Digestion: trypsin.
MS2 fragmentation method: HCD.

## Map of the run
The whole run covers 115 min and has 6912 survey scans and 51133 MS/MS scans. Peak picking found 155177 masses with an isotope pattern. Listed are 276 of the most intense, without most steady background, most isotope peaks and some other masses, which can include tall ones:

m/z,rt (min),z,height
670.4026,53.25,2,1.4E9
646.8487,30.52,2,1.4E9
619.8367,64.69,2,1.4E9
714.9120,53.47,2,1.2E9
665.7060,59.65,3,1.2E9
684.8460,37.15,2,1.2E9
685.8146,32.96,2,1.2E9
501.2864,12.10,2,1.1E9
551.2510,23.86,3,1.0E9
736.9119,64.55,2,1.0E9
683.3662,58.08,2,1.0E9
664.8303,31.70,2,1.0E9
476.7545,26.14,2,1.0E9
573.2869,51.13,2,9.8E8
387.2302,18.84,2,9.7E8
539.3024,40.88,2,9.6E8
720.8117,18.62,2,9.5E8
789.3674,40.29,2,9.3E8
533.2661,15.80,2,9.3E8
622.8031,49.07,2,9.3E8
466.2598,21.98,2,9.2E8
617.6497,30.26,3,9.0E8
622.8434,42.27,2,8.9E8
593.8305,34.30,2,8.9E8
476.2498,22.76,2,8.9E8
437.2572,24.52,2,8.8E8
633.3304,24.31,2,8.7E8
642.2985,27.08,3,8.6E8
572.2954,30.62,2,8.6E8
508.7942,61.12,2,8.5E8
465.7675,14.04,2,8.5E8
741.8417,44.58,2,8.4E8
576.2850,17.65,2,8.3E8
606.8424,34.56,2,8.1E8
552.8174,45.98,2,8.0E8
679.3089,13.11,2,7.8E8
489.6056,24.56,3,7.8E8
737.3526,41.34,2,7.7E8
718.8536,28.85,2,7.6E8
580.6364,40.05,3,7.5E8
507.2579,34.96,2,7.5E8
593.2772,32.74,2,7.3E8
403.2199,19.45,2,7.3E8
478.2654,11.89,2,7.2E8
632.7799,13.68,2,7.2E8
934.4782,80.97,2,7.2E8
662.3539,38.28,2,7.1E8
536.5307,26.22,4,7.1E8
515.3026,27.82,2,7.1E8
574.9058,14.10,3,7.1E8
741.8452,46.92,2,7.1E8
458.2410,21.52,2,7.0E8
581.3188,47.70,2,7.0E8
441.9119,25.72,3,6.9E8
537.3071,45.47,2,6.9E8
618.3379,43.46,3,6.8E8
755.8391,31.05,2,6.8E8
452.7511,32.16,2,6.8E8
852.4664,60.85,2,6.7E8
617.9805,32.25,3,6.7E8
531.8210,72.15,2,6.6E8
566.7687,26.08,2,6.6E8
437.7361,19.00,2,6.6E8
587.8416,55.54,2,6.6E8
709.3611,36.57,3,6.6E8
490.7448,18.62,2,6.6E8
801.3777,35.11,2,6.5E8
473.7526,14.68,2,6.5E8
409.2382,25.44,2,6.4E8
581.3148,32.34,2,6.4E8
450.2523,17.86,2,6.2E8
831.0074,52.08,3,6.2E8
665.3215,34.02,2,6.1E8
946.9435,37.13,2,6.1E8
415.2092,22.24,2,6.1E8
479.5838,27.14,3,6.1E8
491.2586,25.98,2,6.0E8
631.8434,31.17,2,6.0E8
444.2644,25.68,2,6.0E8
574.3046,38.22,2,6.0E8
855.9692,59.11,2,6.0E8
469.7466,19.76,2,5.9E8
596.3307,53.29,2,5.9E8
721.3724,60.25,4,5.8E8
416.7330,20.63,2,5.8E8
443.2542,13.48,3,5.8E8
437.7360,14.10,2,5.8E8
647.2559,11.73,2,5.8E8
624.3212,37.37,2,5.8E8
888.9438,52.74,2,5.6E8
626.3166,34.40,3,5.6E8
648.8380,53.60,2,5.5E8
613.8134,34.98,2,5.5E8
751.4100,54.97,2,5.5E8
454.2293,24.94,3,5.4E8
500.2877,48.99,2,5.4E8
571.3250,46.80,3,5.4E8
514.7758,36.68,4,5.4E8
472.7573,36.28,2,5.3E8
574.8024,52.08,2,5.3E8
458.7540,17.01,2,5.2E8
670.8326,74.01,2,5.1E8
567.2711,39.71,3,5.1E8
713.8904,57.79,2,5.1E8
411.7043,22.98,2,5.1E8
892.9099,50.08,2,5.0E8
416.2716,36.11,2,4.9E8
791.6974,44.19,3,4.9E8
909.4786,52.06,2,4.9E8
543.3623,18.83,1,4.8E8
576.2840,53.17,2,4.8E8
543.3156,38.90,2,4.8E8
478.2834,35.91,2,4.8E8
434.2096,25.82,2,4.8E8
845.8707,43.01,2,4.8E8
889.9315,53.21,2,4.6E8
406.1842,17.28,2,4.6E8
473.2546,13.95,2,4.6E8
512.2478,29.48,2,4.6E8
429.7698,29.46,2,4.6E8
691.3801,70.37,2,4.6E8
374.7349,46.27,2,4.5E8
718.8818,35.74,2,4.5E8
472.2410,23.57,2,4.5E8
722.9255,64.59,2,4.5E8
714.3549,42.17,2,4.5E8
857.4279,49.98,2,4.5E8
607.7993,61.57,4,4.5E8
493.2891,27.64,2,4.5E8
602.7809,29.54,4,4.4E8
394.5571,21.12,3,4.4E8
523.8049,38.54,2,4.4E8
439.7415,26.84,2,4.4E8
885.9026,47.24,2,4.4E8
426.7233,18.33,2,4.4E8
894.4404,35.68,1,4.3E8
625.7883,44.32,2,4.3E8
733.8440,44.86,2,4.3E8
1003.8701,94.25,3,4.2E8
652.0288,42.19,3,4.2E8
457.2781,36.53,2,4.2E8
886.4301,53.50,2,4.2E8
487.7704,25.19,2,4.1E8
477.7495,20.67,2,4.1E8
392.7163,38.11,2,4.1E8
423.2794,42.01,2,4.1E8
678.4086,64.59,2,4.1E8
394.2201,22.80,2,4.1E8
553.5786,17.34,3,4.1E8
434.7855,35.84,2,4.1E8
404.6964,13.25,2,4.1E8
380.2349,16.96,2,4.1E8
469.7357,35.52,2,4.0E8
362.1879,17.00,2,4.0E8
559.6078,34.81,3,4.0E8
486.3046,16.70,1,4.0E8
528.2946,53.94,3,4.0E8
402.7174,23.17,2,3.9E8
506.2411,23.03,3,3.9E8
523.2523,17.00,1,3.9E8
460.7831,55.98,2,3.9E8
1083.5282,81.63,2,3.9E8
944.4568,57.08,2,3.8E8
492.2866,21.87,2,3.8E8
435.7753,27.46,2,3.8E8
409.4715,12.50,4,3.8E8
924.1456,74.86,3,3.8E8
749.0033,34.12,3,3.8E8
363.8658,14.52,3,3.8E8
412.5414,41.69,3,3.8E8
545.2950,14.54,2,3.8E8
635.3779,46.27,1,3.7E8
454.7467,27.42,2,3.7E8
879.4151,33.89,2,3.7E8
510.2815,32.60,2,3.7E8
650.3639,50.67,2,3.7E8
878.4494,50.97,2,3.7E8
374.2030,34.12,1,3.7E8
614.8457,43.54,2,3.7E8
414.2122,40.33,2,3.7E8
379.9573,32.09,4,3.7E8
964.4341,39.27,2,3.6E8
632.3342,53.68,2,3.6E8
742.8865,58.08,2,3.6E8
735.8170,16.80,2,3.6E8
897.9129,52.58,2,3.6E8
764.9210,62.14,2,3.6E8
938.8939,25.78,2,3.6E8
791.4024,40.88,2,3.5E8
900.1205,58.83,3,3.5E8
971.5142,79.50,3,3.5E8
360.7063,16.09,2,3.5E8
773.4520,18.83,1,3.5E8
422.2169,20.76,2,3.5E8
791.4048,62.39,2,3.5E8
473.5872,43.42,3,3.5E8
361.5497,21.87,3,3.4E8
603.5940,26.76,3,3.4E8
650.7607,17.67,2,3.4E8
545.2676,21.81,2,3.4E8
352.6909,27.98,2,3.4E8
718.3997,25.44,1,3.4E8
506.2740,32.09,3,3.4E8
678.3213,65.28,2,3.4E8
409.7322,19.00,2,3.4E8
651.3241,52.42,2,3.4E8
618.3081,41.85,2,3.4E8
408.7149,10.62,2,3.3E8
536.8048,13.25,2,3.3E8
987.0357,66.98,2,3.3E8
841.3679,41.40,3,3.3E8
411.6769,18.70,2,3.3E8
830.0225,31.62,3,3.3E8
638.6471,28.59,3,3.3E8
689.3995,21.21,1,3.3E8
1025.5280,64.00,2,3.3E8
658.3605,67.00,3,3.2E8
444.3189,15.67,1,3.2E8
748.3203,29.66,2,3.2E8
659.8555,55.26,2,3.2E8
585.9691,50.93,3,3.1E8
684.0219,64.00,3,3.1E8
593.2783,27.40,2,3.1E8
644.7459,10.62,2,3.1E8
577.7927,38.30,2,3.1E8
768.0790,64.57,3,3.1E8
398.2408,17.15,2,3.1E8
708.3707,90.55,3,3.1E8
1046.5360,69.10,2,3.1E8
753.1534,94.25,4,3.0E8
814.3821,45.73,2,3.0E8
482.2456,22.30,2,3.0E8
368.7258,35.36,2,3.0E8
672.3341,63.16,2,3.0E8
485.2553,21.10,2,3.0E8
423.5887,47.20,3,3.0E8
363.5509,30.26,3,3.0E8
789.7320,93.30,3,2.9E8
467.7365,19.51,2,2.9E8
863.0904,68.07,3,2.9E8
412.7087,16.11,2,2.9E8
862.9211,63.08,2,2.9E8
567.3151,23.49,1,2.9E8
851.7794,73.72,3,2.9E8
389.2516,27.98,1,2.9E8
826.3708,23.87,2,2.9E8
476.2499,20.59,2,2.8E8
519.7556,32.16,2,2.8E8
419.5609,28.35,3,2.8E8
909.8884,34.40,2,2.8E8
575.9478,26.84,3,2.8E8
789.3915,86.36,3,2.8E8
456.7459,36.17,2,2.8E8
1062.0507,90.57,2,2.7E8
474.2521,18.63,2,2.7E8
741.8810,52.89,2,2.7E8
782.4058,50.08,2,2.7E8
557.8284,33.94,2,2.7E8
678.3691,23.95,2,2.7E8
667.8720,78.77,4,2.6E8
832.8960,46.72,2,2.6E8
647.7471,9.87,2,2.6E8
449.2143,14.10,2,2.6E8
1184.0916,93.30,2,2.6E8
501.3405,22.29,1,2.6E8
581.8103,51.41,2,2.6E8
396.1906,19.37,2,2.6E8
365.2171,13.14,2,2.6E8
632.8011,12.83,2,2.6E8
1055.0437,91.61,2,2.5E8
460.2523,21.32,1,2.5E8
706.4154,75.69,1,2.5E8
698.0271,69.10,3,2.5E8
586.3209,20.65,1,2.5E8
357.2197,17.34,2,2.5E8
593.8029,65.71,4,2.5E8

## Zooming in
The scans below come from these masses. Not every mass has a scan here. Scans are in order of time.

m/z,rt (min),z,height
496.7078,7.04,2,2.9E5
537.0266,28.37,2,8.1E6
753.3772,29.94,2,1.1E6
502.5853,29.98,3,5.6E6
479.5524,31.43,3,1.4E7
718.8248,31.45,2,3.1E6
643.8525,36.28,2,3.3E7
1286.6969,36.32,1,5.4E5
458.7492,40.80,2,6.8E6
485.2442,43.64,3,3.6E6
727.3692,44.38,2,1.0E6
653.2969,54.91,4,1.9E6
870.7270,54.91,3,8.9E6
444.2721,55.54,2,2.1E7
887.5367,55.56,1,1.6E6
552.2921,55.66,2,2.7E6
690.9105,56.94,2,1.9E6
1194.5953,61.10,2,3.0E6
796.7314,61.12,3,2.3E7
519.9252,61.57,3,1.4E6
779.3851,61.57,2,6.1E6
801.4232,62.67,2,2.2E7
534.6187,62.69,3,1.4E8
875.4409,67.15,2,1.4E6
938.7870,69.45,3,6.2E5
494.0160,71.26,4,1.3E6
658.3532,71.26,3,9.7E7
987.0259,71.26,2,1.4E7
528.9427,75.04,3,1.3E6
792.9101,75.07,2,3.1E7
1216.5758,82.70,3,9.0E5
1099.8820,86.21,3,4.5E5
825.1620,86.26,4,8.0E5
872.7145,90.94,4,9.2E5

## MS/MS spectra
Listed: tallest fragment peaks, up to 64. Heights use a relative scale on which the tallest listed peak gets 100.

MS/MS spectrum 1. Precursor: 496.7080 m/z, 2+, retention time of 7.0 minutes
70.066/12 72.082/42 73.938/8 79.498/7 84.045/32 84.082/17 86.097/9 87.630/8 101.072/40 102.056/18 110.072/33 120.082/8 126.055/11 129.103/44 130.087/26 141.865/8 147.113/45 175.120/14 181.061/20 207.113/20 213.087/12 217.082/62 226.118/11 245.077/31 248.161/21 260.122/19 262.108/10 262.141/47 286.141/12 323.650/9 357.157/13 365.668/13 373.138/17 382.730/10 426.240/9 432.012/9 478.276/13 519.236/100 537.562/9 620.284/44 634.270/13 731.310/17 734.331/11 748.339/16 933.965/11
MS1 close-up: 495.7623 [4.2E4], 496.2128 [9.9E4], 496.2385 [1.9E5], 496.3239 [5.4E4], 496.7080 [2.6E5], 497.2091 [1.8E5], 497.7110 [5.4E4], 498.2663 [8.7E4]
Explained peaks:
175.120 → y1 +R
519.236 → y4 +PC[+57.0215]S
260.122 → y4^2+
620.284 → y5 +T
748.339 → y6 +Q
245.077 → b2 +DE
373.138 → b3 +Q
731.310 → y6-17
365.668 → y6-18^2+
217.082 → a2
70.066 → imm P
84.045 → imm E-18
101.072 → imm Q
102.056 → imm E
Sequence: DEQTPC[+57.0215]SR
Match probability: 95%

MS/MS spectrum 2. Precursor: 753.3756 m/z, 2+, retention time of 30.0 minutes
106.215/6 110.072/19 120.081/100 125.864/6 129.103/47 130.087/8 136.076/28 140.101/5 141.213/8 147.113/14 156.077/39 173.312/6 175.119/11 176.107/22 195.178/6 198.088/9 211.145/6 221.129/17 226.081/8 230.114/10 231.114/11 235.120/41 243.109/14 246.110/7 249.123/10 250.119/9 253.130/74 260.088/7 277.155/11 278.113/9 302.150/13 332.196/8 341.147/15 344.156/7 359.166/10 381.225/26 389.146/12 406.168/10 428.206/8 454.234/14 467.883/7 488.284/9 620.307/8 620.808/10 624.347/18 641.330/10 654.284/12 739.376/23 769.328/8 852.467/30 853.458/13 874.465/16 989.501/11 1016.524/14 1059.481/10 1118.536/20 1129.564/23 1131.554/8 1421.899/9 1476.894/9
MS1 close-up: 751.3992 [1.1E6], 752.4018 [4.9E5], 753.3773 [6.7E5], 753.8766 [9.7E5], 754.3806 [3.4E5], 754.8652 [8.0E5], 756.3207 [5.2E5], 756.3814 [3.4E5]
Explained peaks:
156.077 → y1 +H
253.130 → y2 +P
381.225 → y3 +K
624.347 → y6 +GSV
739.376 → y7 +D
1129.564 → y10 +NYL
249.123 → b2 +FT
654.284 → b5 +QNY
235.120 → y2-18
620.307 → y11-18^2+
620.808 → y11-17^2+
231.114 → b2-18
221.129 → a2
230.114 → internal TQ
243.109 → internal QN
250.119 → internal NY-28
260.088 → internal DGS
277.155 → internal YL
278.113 → internal NY
344.156 → internal TQN
110.072 → imm H
120.081 → imm F
136.076 → imm Y
Sequence: FTQNYLDGSVKPH
Match probability: 99%

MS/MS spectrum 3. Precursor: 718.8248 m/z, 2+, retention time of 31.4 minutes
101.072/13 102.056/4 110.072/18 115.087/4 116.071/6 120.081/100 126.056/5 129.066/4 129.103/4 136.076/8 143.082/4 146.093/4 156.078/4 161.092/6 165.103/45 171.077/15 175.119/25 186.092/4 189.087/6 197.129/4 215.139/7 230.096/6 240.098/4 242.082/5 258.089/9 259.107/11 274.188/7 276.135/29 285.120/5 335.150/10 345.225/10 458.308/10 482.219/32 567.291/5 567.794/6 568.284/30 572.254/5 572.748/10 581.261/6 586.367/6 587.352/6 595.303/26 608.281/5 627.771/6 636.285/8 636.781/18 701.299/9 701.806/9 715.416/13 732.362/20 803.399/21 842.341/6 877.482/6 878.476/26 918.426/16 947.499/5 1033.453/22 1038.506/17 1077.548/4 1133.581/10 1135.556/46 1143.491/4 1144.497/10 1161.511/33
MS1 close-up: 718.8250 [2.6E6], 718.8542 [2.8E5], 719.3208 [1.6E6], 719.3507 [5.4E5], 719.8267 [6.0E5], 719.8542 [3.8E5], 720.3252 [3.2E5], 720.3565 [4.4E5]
Explained peaks:
175.119 → y1 +R
335.150 → y2 +C[+57.0215]
482.219 → y3 +F
595.303 → y4 +I
732.362 → y5 +H
803.399 → y6 +A
918.426 → y7 +D
1033.453 → y8 +D
1161.511 → y9 +Q
581.261 → y9^2+
276.135 → b2 +FQ
842.341 → b7
1143.491 → y9-18
572.254 → y9-18^2+
572.748 → y9-17^2+
636.285 → y10-18^2+
636.781 → y10-17^2+
259.107 → b2-17
101.072 → imm Q
110.072 → imm H
120.081 → imm F
Sequence: FQQDDAHIFC[+57.0215]R
Match probability: 99%

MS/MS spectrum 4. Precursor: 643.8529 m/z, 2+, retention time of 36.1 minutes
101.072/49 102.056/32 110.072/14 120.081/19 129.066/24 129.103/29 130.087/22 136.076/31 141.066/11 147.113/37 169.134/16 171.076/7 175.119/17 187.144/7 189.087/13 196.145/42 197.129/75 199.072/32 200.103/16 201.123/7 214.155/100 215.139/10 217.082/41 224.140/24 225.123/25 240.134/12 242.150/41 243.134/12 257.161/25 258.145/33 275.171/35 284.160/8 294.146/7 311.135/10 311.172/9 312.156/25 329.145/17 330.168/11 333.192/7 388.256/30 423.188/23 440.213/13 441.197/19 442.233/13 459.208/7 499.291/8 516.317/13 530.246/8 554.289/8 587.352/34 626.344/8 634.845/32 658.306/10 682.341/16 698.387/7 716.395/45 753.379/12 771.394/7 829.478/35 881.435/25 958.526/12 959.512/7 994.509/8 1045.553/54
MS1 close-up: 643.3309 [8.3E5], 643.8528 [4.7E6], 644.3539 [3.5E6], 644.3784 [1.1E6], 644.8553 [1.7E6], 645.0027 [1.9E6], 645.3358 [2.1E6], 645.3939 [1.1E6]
Explained peaks:
147.113 → y1 +K
275.171 → y2 +Q
388.256 → y3 +I
516.317 → y4 +Q
587.352 → y5 +A
716.395 → y6 +E
829.478 → y7 +L
958.526 → y8 +E
1045.553 → y9 +S
242.150 → b2 +QL
771.394 → b7
129.103 → y1-18
130.087 → y1-17
257.161 → y2-18
258.145 → y2-17
499.291 → y4-17
698.387 → y6-18
224.140 → b2-18
225.123 → b2-17
311.172 → b3-18
312.156 → b3-17
440.213 → b4-18
441.197 → b4-17
554.289 → b5-17
682.341 → b6-18
753.379 → b7-18
881.435 → b8-18
101.072 → a1
214.155 → a2
634.845 → parent-18^2+
189.087 → internal SE-28
199.072 → internal SE-18
200.103 → internal AQ
201.123 → internal LS
215.139 → internal EL-28
217.082 → internal SE
243.134 → internal EL
311.135 → internal EAQ-18
329.145 → internal EAQ
330.168 → internal LSE
442.233 → internal LEAQ
459.208 → internal SELE
102.056 → imm E
Sequence: QLSELEAQIQK
Match probability: 99%

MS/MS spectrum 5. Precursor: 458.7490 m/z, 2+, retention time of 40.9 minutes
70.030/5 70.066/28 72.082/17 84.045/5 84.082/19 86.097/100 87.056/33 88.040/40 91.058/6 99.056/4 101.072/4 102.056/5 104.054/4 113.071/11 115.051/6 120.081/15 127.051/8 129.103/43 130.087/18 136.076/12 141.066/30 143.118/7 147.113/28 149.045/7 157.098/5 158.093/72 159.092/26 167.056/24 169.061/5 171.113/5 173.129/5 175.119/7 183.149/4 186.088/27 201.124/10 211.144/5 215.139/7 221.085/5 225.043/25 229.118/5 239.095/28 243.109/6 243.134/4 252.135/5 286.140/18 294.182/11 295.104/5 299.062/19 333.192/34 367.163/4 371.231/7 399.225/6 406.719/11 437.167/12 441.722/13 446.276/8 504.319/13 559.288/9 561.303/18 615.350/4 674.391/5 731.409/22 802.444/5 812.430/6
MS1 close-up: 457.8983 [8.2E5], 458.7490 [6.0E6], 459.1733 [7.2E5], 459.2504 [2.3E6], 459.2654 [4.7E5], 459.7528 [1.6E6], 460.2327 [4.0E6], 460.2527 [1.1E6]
Explained peaks:
147.113 → y1 +K
333.192 → y2 +W
446.276 → y3 +I
561.303 → y4 +D
674.391 → y5 +I
731.409 → y6 +G
802.444 → y7 +A
186.088 → b2 +NA
243.109 → b3 +G
129.103 → y1-18
130.087 → y1-17
169.061 → b2-17
87.056 → a1
158.093 → a2
143.118 → internal GI-28
171.113 → internal GI
201.124 → internal ID-28
229.118 → internal ID
286.140 → internal GID
399.225 → internal GIDI
84.082 → imm K-17
86.097 → imm L/I
88.040 → imm D
159.092 → imm W
Sequence: NAGIDIWK
Match probability: 99%

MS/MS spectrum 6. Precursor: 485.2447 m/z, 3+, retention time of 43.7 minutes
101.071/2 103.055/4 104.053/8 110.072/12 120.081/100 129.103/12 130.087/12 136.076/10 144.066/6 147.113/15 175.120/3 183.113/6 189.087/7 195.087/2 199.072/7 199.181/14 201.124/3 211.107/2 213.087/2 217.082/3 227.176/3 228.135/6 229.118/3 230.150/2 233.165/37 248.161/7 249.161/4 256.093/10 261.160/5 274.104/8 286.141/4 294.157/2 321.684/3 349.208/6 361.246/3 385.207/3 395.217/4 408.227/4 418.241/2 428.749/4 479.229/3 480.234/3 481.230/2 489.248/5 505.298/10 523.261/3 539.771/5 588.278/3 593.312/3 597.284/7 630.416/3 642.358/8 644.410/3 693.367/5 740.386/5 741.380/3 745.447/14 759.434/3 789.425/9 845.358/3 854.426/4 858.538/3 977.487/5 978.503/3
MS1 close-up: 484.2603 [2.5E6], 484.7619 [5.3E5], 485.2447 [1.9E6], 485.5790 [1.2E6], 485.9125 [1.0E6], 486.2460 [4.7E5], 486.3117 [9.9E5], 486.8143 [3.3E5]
Explained peaks:
147.113 → y1 +K
248.161 → y2 +T
349.208 → y3 +T
505.298 → y5 +GV
642.358 → y6 +H
321.684 → y6^2+
789.425 → y7 +F
395.217 → y7^2+
977.487 → y9 +GM
489.248 → y9^2+
539.771 → y10^2+ +T
597.284 → y11^2+ +D
261.160 → b2 +FI
129.103 → y1-18
130.087 → y1-17
230.150 → y2-18
588.278 → y11-18^2+
233.165 → a2
183.113 → internal VT-18
189.087 → internal DT-28
195.087 → internal HG
199.072 → internal DT-18
201.124 → internal VT
217.082 → internal DT
229.118 → internal ID
256.093 → internal DTG-18
274.104 → internal DTG
294.157 → internal HGV
104.053 → imm M
110.072 → imm H
120.081 → imm F
Sequence: FIDTGMFHGVTTK
Match probability: 99%

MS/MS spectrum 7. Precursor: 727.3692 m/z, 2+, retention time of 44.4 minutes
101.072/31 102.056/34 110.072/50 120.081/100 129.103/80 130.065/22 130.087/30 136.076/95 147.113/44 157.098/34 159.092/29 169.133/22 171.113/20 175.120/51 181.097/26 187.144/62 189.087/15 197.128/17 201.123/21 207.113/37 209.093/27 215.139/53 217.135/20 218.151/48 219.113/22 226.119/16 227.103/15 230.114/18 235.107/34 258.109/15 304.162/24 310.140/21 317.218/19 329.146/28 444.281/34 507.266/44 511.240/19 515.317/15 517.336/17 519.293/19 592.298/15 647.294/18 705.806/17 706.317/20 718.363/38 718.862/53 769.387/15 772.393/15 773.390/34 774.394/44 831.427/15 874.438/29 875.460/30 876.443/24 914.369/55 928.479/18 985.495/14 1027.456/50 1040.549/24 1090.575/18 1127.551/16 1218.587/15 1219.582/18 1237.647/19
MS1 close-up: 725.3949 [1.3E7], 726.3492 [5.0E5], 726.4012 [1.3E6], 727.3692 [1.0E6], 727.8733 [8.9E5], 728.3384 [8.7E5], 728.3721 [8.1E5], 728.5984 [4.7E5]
Explained peaks:
147.113 → y1 +K
218.151 → y2 +A
317.218 → y3 +V
517.336 → y5 +SL
1040.549 → y9
1127.551 → y10 +S
226.119 → b2 +QP
129.103 → y1-18
130.087 → y1-17
201.123 → y2-17
209.093 → b2-17
310.140 → b3-17
1218.587 → b11-18
1219.582 → b11-17
101.072 → a1
718.363 → parent-18^2+
718.862 → parent-17^2+
136.076 → imm Y
159.092 → imm W
Sequence: QPTSSYSWSLVAK
Match probability: 99%

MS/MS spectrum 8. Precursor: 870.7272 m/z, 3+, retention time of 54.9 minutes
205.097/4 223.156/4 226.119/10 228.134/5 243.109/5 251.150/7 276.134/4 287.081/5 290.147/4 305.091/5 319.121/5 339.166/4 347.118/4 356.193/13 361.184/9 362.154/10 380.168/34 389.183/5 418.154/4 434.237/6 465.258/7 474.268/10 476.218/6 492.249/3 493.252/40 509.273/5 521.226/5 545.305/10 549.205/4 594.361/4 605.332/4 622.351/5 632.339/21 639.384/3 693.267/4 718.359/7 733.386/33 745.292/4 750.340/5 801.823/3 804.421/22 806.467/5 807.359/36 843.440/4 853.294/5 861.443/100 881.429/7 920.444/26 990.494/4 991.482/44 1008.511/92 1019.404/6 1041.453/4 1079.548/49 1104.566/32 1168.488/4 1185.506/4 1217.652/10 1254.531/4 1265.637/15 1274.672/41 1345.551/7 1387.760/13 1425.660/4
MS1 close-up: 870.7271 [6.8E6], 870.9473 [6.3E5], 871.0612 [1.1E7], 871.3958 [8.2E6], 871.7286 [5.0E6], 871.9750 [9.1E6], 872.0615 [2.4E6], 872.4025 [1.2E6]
Explained peaks:
290.147 → y2 +DR
361.184 → y3 +A
474.268 → y4 +L
545.305 → y5 +A
632.339 → y6 +S
733.386 → y7 +T
804.421 → y8 +A
861.443 → y9 +G
1008.511 → y10 +F
1079.548 → y11 +A
1265.637 → y12 +W
1425.660 → y13 +C[+57.0215]
243.109 → b2 +NQ
380.168 → b3 +H
493.252 → b4 +I
718.359 → b6 +PQ
881.429 → b7 +Y
1041.453 → b8 +C[+57.0215]
1185.506 → b10 +GS
1345.551 → b11 +C[+57.0215]
843.440 → y9-18
990.494 → y10-18
991.482 → y10-17
362.154 → b3-18
1168.488 → b10-17
465.258 → a4
205.097 → internal FG
223.156 → internal HI-28
226.119 → internal PQ
251.150 → internal HI
276.134 → internal AFG
287.081 → internal C[+57.0215]GS-18
305.091 → internal C[+57.0215]GS
319.121 → internal C[+57.0215]W-28
347.118 → internal C[+57.0215]W
389.183 → internal PQY
418.154 → internal C[+57.0215]WA
693.267 → internal PQYC[+57.0215]GS
Sequence: NQHIPQYC[+57.0215]GSC[+57.0215]WAFGATSALADR
Match probability: 99%

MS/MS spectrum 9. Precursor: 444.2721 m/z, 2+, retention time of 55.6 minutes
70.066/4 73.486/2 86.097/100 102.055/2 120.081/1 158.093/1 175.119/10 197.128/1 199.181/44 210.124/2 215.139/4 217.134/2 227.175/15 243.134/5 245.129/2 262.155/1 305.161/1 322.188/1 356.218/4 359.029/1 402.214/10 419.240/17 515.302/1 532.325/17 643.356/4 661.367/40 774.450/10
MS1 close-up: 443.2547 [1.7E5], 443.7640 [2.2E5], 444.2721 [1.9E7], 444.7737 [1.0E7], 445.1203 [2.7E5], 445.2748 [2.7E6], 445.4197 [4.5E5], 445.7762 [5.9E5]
Explained peaks:
175.119 → y1 +R
419.240 → y3 +MI
532.325 → y4 +L
661.367 → y5 +E
774.450 → y6 +L
227.175 → b2 +LL
356.218 → b3 +E
158.093 → y1-17
402.214 → y3-17
515.302 → y4-17
643.356 → y5-18
322.188 → y5-18^2+
199.181 → a2
215.139 → internal LE-28
217.134 → internal LM-28
243.134 → internal LE
245.129 → internal LM
86.097 → imm L/I
102.055 → imm E
Sequence: LLELMIR
Match probability: 99%

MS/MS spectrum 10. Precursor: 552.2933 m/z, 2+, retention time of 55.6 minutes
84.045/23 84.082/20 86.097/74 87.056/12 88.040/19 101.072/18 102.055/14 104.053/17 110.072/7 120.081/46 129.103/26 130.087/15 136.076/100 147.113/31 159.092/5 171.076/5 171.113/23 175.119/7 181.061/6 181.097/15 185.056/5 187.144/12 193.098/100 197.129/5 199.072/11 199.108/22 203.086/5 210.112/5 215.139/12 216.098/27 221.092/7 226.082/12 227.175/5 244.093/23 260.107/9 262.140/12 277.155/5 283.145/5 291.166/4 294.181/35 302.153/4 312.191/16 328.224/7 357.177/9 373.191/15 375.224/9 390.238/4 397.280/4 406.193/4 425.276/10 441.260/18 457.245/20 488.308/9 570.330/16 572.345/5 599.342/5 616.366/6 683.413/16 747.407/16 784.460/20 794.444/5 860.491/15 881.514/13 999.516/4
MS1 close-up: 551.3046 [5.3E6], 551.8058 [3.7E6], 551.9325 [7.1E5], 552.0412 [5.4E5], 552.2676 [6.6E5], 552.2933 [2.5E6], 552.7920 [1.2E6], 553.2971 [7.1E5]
Explained peaks:
147.113 → y1 +K
262.140 → y2 +D
375.224 → y3 +L
488.308 → y4 +L
616.366 → y5 +Q
747.407 → y6 +M
860.491 → y7 +L
244.093 → b2 +NE
357.177 → b3 +L
129.103 → y1-18
130.087 → y1-17
599.342 → y5-17
226.082 → b2-18
87.056 → a1
216.098 → a2
373.191 → internal LMQ
84.045 → imm E-18
84.082 → imm K-17
86.097 → imm L/I
88.040 → imm D
101.072 → imm Q
102.055 → imm E
104.053 → imm M
Sequence: NELMQLLDK
Match probability: 99%

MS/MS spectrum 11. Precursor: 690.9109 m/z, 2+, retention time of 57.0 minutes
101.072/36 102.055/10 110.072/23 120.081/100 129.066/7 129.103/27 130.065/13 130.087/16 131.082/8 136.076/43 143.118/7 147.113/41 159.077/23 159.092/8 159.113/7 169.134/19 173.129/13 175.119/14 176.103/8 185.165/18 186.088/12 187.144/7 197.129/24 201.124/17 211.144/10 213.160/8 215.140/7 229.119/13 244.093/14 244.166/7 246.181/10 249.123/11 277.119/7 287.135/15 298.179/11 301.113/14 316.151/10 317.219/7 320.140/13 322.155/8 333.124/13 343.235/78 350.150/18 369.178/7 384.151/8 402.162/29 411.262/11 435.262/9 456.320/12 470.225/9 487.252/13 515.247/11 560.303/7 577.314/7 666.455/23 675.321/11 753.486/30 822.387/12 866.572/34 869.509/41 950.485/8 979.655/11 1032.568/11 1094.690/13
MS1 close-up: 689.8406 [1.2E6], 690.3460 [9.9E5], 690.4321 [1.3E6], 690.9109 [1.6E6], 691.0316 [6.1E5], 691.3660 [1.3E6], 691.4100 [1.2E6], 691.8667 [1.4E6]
Explained peaks:
147.113 → y1 +K
246.181 → y2 +V
343.235 → y3 +P
456.320 → y4 +L
666.455 → y6 +PL
753.486 → y7 +S
866.572 → y8 +I
979.655 → y9 +I
1094.690 → y10 +D
159.077 → b2 +TG
287.135 → b3 +Q
402.162 → b4 +D
515.247 → b5 +I
129.103 → y1-18
130.087 → y1-17
384.151 → b4-18
131.082 → a2
487.252 → a5
298.179 → internal ISP
301.113 → internal GQD
411.262 → internal IISP
101.072 → imm Q
Sequence: TGQDIISPLLPVK
Match probability: 99%

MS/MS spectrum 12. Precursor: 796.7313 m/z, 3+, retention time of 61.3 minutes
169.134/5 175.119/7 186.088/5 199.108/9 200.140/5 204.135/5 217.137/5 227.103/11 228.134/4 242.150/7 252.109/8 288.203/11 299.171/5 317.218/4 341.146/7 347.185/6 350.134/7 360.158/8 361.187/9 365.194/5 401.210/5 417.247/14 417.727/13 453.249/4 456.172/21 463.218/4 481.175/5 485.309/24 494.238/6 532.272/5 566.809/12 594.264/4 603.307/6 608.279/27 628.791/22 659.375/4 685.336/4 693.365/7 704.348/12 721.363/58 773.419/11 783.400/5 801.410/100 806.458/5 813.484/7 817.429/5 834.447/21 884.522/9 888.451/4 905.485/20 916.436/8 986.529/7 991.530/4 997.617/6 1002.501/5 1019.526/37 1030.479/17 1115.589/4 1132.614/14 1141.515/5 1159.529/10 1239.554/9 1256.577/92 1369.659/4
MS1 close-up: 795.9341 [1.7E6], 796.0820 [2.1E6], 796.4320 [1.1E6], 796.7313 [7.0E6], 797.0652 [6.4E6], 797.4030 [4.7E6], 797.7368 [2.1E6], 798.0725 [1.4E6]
Explained peaks:
175.119 → y1 +R
288.203 → y2 +L
417.247 → y3 +E
532.272 → y4 +D
603.307 → y5 +A
801.410 → y7 +PT
401.210 → y7^2+
916.436 → y8 +D
1030.479 → y9 +N
1159.529 → y10 +E
1256.577 → y11 +P
628.791 → y11^2+
1369.659 → y12 +L
685.336 → y12^2+
252.109 → b2 +HN
365.194 → b3 +L
494.238 → b4 +E
608.279 → b5 +N
721.363 → b6 +L
361.187 → b6^2+
834.447 → b7 +L
417.727 → b7^2+
905.485 → b8 +A
453.249 → b8^2+
1019.526 → b9 +N
1132.614 → b10 +L
566.809 → b10^2+
783.400 → y7-18
1141.515 → y10-18
1239.554 → y11-17
347.185 → b3-18
817.429 → b7-17
888.451 → b8-17
1002.501 → b9-17
1115.589 → b10-17
693.365 → a6
806.458 → a7
991.530 → a9
186.088 → internal AN
199.108 → internal PT
200.140 → internal NL-28
227.103 → internal PE
228.134 → internal NL
299.171 → internal LAN
341.146 → internal PEN
456.172 → internal PEND
Sequence: HNLENLLANLPENDPTADELR
Match probability: 99%

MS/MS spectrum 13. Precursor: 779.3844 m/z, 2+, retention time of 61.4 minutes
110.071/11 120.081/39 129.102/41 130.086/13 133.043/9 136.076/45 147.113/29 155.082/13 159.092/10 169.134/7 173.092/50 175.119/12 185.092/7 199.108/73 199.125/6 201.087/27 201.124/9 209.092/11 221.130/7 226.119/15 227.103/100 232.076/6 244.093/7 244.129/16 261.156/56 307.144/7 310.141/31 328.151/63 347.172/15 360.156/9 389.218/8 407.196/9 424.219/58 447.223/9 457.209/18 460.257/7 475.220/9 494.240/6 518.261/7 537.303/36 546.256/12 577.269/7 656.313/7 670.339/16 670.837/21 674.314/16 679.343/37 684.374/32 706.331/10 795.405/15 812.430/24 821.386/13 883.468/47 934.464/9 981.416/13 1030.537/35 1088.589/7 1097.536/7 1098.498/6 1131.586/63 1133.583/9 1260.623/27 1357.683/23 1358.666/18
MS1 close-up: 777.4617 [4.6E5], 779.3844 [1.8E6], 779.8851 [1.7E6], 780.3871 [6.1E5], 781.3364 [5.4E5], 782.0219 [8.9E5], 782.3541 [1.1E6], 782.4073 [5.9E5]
Explained peaks:
147.113 → y1 +K
261.156 → y2 +N
424.219 → y3 +Y
537.303 → y4 +L
684.374 → y5 +F
812.430 → y6 +Q
883.468 → y7 +A
1030.537 → y8 +F
1131.586 → y9 +T
1260.623 → y10 +E
1357.683 → y11 +P
679.343 → y11^2+
201.087 → b2 +AE
129.102 → y1-18
130.086 → y1-17
244.129 → y2-17
407.196 → y3-17
795.405 → y6-17
670.339 → y11-18^2+
670.837 → y11-17^2+
173.092 → a2
199.108 → internal EP-28
209.092 → internal EP-18
227.103 → internal EP
310.141 → internal PET-18
328.151 → internal PET
347.172 → internal FAQ
389.218 → internal QFL
460.257 → internal AQFL
475.220 → internal PETF
494.240 → internal FAQF
546.256 → internal PETFA
674.314 → internal PETFAQ
120.081 → imm F
136.076 → imm Y
Sequence: AEPETFAQFLYNK
Match probability: 99%

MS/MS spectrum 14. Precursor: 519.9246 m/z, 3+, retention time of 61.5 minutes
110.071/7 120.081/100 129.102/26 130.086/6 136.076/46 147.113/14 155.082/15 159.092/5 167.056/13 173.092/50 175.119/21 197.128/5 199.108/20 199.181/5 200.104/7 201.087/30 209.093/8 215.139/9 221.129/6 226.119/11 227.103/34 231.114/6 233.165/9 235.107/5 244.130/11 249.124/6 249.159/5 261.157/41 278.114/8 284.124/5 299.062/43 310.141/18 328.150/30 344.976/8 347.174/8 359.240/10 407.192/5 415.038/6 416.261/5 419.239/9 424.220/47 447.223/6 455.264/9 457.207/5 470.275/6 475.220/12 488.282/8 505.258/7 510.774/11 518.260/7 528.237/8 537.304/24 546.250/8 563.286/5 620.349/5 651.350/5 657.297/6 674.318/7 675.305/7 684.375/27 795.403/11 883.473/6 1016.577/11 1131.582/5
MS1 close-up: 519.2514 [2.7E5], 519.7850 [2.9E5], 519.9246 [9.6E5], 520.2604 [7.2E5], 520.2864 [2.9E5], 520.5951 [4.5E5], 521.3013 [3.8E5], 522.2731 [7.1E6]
The same neutral mass as scan 13, in a different charge state and at about the same time. Shared peaks include scan 13's b2, y1, y2, y3, y4, y5, y7 and y9.
Explained peaks:
147.113 → y1 +K
261.157 → y2 +N
424.220 → y3 +Y
537.304 → y4 +L
684.375 → y5 +F
883.473 → y7 +AQ
1131.582 → y9 +TF
201.087 → b2 +AE
528.237 → b5 +PET
675.305 → b6 +F
129.102 → y1-18
130.086 → y1-17
244.130 → y2-17
407.192 → y3-17
795.403 → y6-17
657.297 → b6-18
173.092 → a2
199.108 → internal EP-28
200.104 → internal AQ
209.093 → internal EP-18
221.129 → internal TF-28
227.103 → internal EP
231.114 → internal TF-18
249.124 → internal TF
278.114 → internal YN
310.141 → internal PET-18
328.150 → internal PET
347.174 → internal FAQ
475.220 → internal PETF
674.318 → internal PETFAQ
120.081 → imm F
136.076 → imm Y
Sequence: AEPETFAQFLYNK
Match probability: 99%

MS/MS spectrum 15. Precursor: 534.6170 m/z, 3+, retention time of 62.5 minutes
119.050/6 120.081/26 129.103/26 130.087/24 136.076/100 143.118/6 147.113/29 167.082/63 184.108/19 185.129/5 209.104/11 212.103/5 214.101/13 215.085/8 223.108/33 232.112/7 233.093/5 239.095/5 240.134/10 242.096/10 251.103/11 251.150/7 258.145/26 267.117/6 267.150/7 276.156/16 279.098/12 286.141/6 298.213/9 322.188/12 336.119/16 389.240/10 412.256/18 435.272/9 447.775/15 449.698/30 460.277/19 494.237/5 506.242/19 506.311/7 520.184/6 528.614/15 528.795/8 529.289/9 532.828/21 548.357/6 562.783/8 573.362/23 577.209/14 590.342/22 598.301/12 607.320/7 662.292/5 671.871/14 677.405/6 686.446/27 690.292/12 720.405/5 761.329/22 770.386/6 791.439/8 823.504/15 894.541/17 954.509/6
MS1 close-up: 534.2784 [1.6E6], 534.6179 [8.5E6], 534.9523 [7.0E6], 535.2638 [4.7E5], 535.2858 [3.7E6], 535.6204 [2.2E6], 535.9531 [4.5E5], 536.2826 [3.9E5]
Explained peaks:
147.113 → y1 +K
276.156 → y2 +E
389.240 → y3 +L
460.277 → y4 +A
573.362 → y5 +I
686.446 → y6 +L
823.504 → y7 +H
412.256 → y7^2+
894.541 → y8 +A
447.775 → y8^2+
532.828 → y10^2+ +GI
590.342 → y11^2+ +D
671.871 → y12^2+ +Y
129.103 → y1-18
130.087 → y1-17
258.145 → y2-18
242.096 → b2-18
520.184 → b4-18
577.209 → b5-18
690.292 → b6-18
761.329 → b7-18
449.698 → b8-18^2+
506.242 → b9-18^2+
562.783 → b10-18^2+
598.301 → b11-18^2+
232.112 → a2
528.614 → parent-18^3+
185.129 → internal IA
209.104 → internal AH
251.103 → internal YD-28
251.150 → internal HL
279.098 → internal YD
286.141 → internal DGI
298.213 → internal LIA
322.188 → internal IAH
336.119 → internal YDG
435.272 → internal IAHL
136.076 → imm Y
Sequence: QMYDGIAHLIALEK
Match probability: 99%

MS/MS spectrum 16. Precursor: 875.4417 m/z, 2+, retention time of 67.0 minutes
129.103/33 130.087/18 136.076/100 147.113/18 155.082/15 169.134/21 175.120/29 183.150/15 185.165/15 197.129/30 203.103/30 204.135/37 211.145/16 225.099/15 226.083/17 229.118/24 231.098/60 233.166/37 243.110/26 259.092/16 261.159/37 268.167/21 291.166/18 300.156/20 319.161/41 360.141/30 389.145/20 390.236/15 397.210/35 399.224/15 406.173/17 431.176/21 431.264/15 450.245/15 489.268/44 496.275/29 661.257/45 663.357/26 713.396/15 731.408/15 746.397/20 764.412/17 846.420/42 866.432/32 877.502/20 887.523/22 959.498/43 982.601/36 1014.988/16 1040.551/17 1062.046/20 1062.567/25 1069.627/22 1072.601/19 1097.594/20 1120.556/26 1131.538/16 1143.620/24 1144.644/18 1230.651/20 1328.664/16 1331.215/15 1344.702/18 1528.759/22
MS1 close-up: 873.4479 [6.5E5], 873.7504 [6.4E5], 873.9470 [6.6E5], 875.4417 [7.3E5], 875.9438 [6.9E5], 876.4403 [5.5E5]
Explained peaks:
147.113 → y1 +K
204.135 → y2 +G
319.161 → y3 +D
489.268 → y5 +GI
846.420 → y8 +DEL
959.498 → y9 +L
1072.601 → y10 +L
1143.620 → y11 +A
1344.702 → y13 +SN
243.110 → b2 +QN
406.173 → b3 +Y
129.103 → y1-18
130.087 → y1-17
225.099 → b2-18
226.083 → b2-17
389.145 → b3-17
661.257 → b6-17
866.432 → parent-18^2+
300.156 → internal ELG
399.224 → internal LGID
136.076 → imm Y
Sequence: QNYSNALLDELGIDGK
Match probability: 99%

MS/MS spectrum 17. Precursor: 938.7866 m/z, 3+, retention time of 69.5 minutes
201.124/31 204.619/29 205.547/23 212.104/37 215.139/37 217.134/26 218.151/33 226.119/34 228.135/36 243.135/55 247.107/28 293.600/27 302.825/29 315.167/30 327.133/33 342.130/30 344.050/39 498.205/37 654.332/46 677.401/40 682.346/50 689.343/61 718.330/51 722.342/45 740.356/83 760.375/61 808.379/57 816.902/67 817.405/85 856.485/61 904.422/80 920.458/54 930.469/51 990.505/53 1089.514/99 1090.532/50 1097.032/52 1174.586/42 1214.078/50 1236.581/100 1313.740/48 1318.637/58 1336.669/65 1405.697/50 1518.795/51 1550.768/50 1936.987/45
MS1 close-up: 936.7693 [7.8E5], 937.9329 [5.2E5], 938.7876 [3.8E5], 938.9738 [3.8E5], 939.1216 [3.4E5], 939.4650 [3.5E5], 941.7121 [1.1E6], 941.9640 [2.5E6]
Explained peaks:
218.151 → y2 +AK
689.343 → y6
760.375 → y7 +A
817.405 → y8 +G
904.422 → y9 +S
1089.514 → y11 +GQ
1236.581 → y12 +F
990.505 → b9
740.356 → b13^2+
201.124 → y2-17
1318.637 → y13-17
327.133 → internal PDN
Sequence: SGPFGQLFRPDNYVFGQSGAGNNWAK
Match probability: 90%

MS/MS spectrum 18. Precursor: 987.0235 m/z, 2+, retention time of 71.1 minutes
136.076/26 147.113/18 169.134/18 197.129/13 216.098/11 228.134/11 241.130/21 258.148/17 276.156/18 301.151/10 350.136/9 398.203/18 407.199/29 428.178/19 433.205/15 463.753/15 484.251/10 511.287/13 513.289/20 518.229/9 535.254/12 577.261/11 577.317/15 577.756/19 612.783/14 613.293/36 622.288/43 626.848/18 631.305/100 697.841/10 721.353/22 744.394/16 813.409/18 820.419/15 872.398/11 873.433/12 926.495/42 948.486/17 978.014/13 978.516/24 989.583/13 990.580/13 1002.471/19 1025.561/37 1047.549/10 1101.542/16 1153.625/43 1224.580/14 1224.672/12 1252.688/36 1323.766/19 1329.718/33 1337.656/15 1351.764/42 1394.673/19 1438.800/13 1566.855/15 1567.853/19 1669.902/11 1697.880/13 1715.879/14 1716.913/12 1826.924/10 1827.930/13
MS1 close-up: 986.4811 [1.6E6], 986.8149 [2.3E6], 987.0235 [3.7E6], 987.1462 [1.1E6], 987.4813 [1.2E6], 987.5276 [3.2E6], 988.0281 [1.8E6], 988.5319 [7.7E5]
Explained peaks:
147.113 → y1 +K
276.156 → y2 +E
407.199 → y3 +M
535.254 → y4 +Q
622.288 → y5 +S
721.353 → y6 +V
820.419 → y7 +V
948.486 → y8 +Q
1047.549 → y9 +V
1715.879 → y15
484.251 → b4
613.293 → b5 +E
813.409 → b7 +SL
926.495 → b8 +L
463.753 → b8^2+
1025.561 → b9 +V
513.289 → b9^2+
1153.625 → b10 +Q
577.317 → b10^2+
1252.688 → b11 +V
626.848 → b11^2+
1351.764 → b12 +V
1438.800 → b13 +S
1566.855 → b14 +Q
1697.880 → b15 +M
1826.924 → b16 +E
258.148 → y2-18
518.229 → y4-17
241.130 → b2-17
1323.766 → a12
1669.902 → a15
978.014 → parent-18^2+
978.516 → parent-17^2+
216.098 → internal SQ
228.134 → internal VQ
1567.853 → b14 isotope
1827.930 → b16 isotope
Sequence: TRPEESLLVQVVSQMEK
Match probability: 99%

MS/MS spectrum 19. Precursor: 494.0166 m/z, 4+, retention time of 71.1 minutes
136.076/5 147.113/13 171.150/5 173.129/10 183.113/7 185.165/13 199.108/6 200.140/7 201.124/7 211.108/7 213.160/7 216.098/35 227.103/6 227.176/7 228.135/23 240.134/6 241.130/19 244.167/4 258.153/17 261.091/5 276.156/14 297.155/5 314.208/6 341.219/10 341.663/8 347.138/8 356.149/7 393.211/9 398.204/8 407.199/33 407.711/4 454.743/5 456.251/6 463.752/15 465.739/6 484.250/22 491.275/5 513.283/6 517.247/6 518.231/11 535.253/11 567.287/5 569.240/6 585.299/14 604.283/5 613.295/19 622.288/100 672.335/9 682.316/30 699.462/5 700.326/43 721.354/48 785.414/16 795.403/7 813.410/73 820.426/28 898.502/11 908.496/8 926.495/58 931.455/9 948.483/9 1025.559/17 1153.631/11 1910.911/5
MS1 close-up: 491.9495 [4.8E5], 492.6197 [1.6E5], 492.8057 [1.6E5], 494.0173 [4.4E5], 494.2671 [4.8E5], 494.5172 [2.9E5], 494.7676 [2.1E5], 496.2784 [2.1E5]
Same neutral mass as scan 18, at another charge and at about the same time. The peaks in common include scan 18's y1, y2, y3, y4, y5, y6, y7 and y8.
Explained peaks:
147.113 → y1 +K
276.156 → y2 +E
407.199 → y3 +M
535.253 → y4 +Q
622.288 → y5 +S
721.354 → y6 +V
820.426 → y7 +V
948.483 → y8 +Q
258.153 → b2 +TR
484.250 → b4 +PE
613.295 → b5 +E
700.326 → b6 +S
813.410 → b7 +L
926.495 → b8 +L
463.752 → b8^2+
1025.559 → b9 +V
513.283 → b9^2+
1153.631 → b10 +Q
517.247 → y4-18
518.231 → y4-17
604.283 → y5-18
931.455 → y8-17
465.739 → y8-18^2+
241.130 → b2-17
682.316 → b6-18
341.663 → b6-18^2+
795.403 → b7-18
398.204 → b7-18^2+
908.496 → b8-18
454.743 → b8-18^2+
585.299 → a5
672.335 → a6
785.414 → a7
898.502 → a8
173.129 → internal SL-28
183.113 → internal SL-18
185.165 → internal LV-28
199.108 → internal PE-28
200.140 → internal VQ-28
201.124 → internal SL
213.160 → internal LV
216.098 → internal SQ
227.103 → internal PE
227.176 → internal LL
228.135 → internal VQ
261.091 → internal ME
314.208 → internal SLL
341.219 → internal LVQ
347.138 → internal SQM
356.149 → internal PEE
Sequence: TRPEESLLVQVVSQMEK
Match probability: 99%

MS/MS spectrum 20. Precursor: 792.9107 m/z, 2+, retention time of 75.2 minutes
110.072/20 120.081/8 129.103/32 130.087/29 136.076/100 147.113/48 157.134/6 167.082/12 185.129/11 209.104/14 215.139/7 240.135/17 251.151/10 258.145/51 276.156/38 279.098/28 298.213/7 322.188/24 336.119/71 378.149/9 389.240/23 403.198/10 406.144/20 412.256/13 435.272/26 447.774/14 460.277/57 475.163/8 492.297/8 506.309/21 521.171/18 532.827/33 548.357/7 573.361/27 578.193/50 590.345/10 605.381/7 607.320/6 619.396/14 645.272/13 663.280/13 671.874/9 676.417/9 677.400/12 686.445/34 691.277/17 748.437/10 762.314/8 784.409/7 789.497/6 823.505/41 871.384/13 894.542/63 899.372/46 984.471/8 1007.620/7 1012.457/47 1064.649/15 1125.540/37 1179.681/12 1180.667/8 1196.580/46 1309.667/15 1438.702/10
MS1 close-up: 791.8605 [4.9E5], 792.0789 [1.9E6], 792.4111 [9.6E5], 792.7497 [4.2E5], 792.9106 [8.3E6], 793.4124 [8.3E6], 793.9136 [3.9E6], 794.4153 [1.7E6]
Against scan 15, the neutral mass is about 17.02 Da lighter. The peaks in common include that scan's y6, y7, y7^2+, y8, y8^2+, y10^2+, y11^2+ and y12^2+.
Explained peaks:
147.113 → y1 +K
276.156 → y2 +E
389.240 → y3 +L
460.277 → y4 +A
573.361 → y5 +I
686.445 → y6 +L
823.505 → y7 +H
412.256 → y7^2+
894.542 → y8 +A
447.774 → y8^2+
1007.620 → y9 +I
1064.649 → y10 +G
532.827 → y10^2+
1179.681 → y11 +D
590.345 → y11^2+
671.874 → y12^2+ +Y
406.144 → b3 +[-17.0265]-QMY
521.171 → b4 +D
578.193 → b5 +G
691.277 → b6 +I
762.314 → b7 +A
899.372 → b8 +H
1012.457 → b9 +L
1125.540 → b10 +I
1196.580 → b11 +A
1309.667 → b12 +L
1438.702 → b13 +E
129.103 → y1-18
130.087 → y1-17
258.145 → y2-18
378.149 → a3
663.280 → a6
871.384 → a8
157.134 → internal IA-28
185.129 → internal IA
209.104 → internal AH
251.151 → internal HL
279.098 → internal YD
298.213 → internal LIA
322.188 → internal IAH
336.119 → internal YDG
435.272 → internal IAHL
110.072 → imm H
136.076 → imm Y
Sequence: [-17.0265]-QMYDGIAHLIALEK
Match probability: 99%

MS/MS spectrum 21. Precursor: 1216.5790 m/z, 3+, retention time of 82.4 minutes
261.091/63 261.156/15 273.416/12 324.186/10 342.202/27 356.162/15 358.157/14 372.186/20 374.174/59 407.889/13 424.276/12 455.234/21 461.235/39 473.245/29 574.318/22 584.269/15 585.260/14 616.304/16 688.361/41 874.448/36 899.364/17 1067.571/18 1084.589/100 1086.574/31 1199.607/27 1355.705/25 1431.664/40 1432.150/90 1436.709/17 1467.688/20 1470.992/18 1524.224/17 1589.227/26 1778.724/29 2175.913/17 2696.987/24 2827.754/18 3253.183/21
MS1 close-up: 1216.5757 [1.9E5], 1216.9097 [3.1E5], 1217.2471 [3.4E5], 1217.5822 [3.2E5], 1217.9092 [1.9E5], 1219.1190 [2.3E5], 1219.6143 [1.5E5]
Explained peaks:
261.156 → y2 +NK
461.235 → y4 +AE
574.318 → y5 +I
688.361 → y6 +N
874.448 → y7 +W
1084.589 → y9 +PI
1199.607 → y10 +D
1355.705 → y12 +GV
1431.664 → y26^2+
261.091 → b2 +EM
374.174 → b3 +L
473.245 → b4 +V
372.186 → y3-18
1067.571 → y9-17
356.162 → b3-18
455.234 → b4-18
584.269 → b5-18
342.202 → internal LVE
Sequence: EMLVELAPEDAYDHAGGPYSFGVDPIWNIAENK
Match probability: 90%

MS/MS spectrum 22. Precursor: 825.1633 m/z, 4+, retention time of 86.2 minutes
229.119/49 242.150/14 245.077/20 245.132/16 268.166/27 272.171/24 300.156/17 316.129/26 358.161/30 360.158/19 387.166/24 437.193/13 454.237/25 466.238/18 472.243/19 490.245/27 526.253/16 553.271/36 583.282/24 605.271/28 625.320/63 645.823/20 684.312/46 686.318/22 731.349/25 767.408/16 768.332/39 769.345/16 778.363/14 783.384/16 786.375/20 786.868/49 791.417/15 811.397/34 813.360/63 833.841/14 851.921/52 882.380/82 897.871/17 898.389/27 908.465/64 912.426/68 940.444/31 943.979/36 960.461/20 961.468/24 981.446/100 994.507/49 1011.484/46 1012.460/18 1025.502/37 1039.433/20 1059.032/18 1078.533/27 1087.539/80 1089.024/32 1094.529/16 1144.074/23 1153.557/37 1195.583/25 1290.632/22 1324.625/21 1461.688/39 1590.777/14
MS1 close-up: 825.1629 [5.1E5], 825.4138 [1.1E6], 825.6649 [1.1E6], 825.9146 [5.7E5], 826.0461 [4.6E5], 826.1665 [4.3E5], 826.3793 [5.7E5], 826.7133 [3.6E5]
Explained peaks:
466.238 → y3 +YQR
553.271 → y4 +S
684.312 → y5 +M
813.360 → y6 +E
912.426 → y7 +V
1025.502 → y8 +I
1153.557 → y9 +Q
1290.632 → y10 +H
645.823 → y10^2+
1461.688 → y12 +GN
731.349 → y12^2+
851.921 → y14^2+ +LQ
908.465 → y15^2+ +L
943.979 → y16^2+ +A
994.507 → y17^2+ +T
1059.032 → y18^2+ +E
1087.539 → y19^2+ +G
1144.074 → y20^2+ +L
229.119 → b2 +LD
358.161 → b3 +E
526.253 → b5 +PA
625.320 → b6 +V
811.397 → b7 +W
940.444 → b8 +E
1011.484 → b9 +A
786.375 → y13-18^2+
786.868 → y13-17^2+
1078.533 → y19-18^2+
242.150 → internal LQ
245.077 → internal DE
268.166 → internal PAV
300.156 → internal LGE
316.129 → internal WE
360.158 → internal VEM
387.166 → internal WEA
437.193 → internal QGNH
Sequence: LDEPAVWEALGETALLQGNHQIVEMSYQR
Match probability: 99%

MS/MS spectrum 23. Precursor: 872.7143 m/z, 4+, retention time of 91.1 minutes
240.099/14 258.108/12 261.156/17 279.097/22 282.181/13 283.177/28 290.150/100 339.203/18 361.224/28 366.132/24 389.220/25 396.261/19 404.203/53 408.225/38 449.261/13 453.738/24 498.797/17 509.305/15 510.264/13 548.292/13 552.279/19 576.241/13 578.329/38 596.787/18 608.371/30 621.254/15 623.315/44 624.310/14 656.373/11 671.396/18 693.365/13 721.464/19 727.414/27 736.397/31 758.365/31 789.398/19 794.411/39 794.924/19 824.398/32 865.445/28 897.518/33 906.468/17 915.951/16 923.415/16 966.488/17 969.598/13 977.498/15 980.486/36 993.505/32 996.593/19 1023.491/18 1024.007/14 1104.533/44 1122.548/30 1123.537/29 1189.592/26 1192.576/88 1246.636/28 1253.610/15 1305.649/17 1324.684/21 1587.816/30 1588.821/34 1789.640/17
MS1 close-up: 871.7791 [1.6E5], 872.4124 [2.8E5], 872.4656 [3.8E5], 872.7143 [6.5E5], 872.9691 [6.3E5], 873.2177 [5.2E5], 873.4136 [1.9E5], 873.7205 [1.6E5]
Explained peaks:
261.156 → y2 +NK
408.225 → y3 +F
578.329 → y5 +GI
693.365 → y6 +D
824.398 → y7 +M
980.486 → y9 +GV
1192.576 → y11 +PD
596.787 → y11^2+
1305.649 → y12 +L
1587.816 → y15 +PGK
794.411 → y15^2+
915.951 → y17^2+ +NE
1104.533 → y20^2+ +YDV
1189.592 → y22^2+ +GI
290.150 → b3 +FAA
389.220 → b4 +V
727.414 → b8
897.518 → b10 +LG
996.593 → b11 +V
361.224 → a4
279.097 → internal YD
282.181 → internal PLA
283.177 → internal PGK
339.203 → internal AAVP
396.261 → internal PGKL
509.305 → internal PLAGLG
1588.821 → y15 isotope
Sequence: FAAVPLAGLGVIGIYDVNEPGKLPDGVMDGIFNK with an M+1 precursor
Match probability: 85%

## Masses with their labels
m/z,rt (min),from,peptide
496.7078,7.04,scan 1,DEQTPC[+57.0215]SR
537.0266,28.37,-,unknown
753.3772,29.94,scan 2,FTQNYLDGSVKPH
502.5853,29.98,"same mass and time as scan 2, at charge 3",FTQNYLDGSVKPH
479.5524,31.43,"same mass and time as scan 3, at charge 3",FQQDDAHIFC[+57.0215]R
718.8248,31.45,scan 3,FQQDDAHIFC[+57.0215]R
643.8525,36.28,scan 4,QLSELEAQIQK
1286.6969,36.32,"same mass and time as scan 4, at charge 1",QLSELEAQIQK
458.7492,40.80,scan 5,NAGIDIWK
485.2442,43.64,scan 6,FIDTGMFHGVTTK
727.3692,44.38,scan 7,QPTSSYSWSLVAK
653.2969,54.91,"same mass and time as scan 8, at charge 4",NQHIPQYC[+57.0215]GSC[+57.0215]WAFGATSALADR
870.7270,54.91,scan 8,NQHIPQYC[+57.0215]GSC[+57.0215]WAFGATSALADR
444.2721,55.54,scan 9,LLELMIR
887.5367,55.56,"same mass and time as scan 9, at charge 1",LLELMIR
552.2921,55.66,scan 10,NELMQLLDK
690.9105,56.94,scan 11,TGQDIISPLLPVK
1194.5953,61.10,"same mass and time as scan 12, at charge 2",HNLENLLANLPENDPTADELR
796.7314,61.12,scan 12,HNLENLLANLPENDPTADELR
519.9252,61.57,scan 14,AEPETFAQFLYNK
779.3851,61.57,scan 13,AEPETFAQFLYNK
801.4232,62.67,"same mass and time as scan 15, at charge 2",QMYDGIAHLIALEK
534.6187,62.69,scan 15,QMYDGIAHLIALEK
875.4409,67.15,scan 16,QNYSNALLDELGIDGK
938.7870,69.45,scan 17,SGPFGQLFRPDNYVFGQSGAGNNWAK
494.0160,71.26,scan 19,TRPEESLLVQVVSQMEK
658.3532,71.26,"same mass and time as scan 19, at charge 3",TRPEESLLVQVVSQMEK
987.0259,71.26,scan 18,TRPEESLLVQVVSQMEK
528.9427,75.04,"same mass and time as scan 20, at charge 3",[-17.0265]-QMYDGIAHLIALEK
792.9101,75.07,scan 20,[-17.0265]-QMYDGIAHLIALEK
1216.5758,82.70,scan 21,EMLVELAPEDAYDHAGGPYSFGVDPIWNIAENK
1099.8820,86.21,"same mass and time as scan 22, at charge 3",LDEPAVWEALGETALLQGNHQIVEMSYQR
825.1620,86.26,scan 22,LDEPAVWEALGETALLQGNHQIVEMSYQR
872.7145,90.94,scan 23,FAAVPLAGLGVIGIYDVNEPGKLPDGVMDGIFNK with an M+1 precursor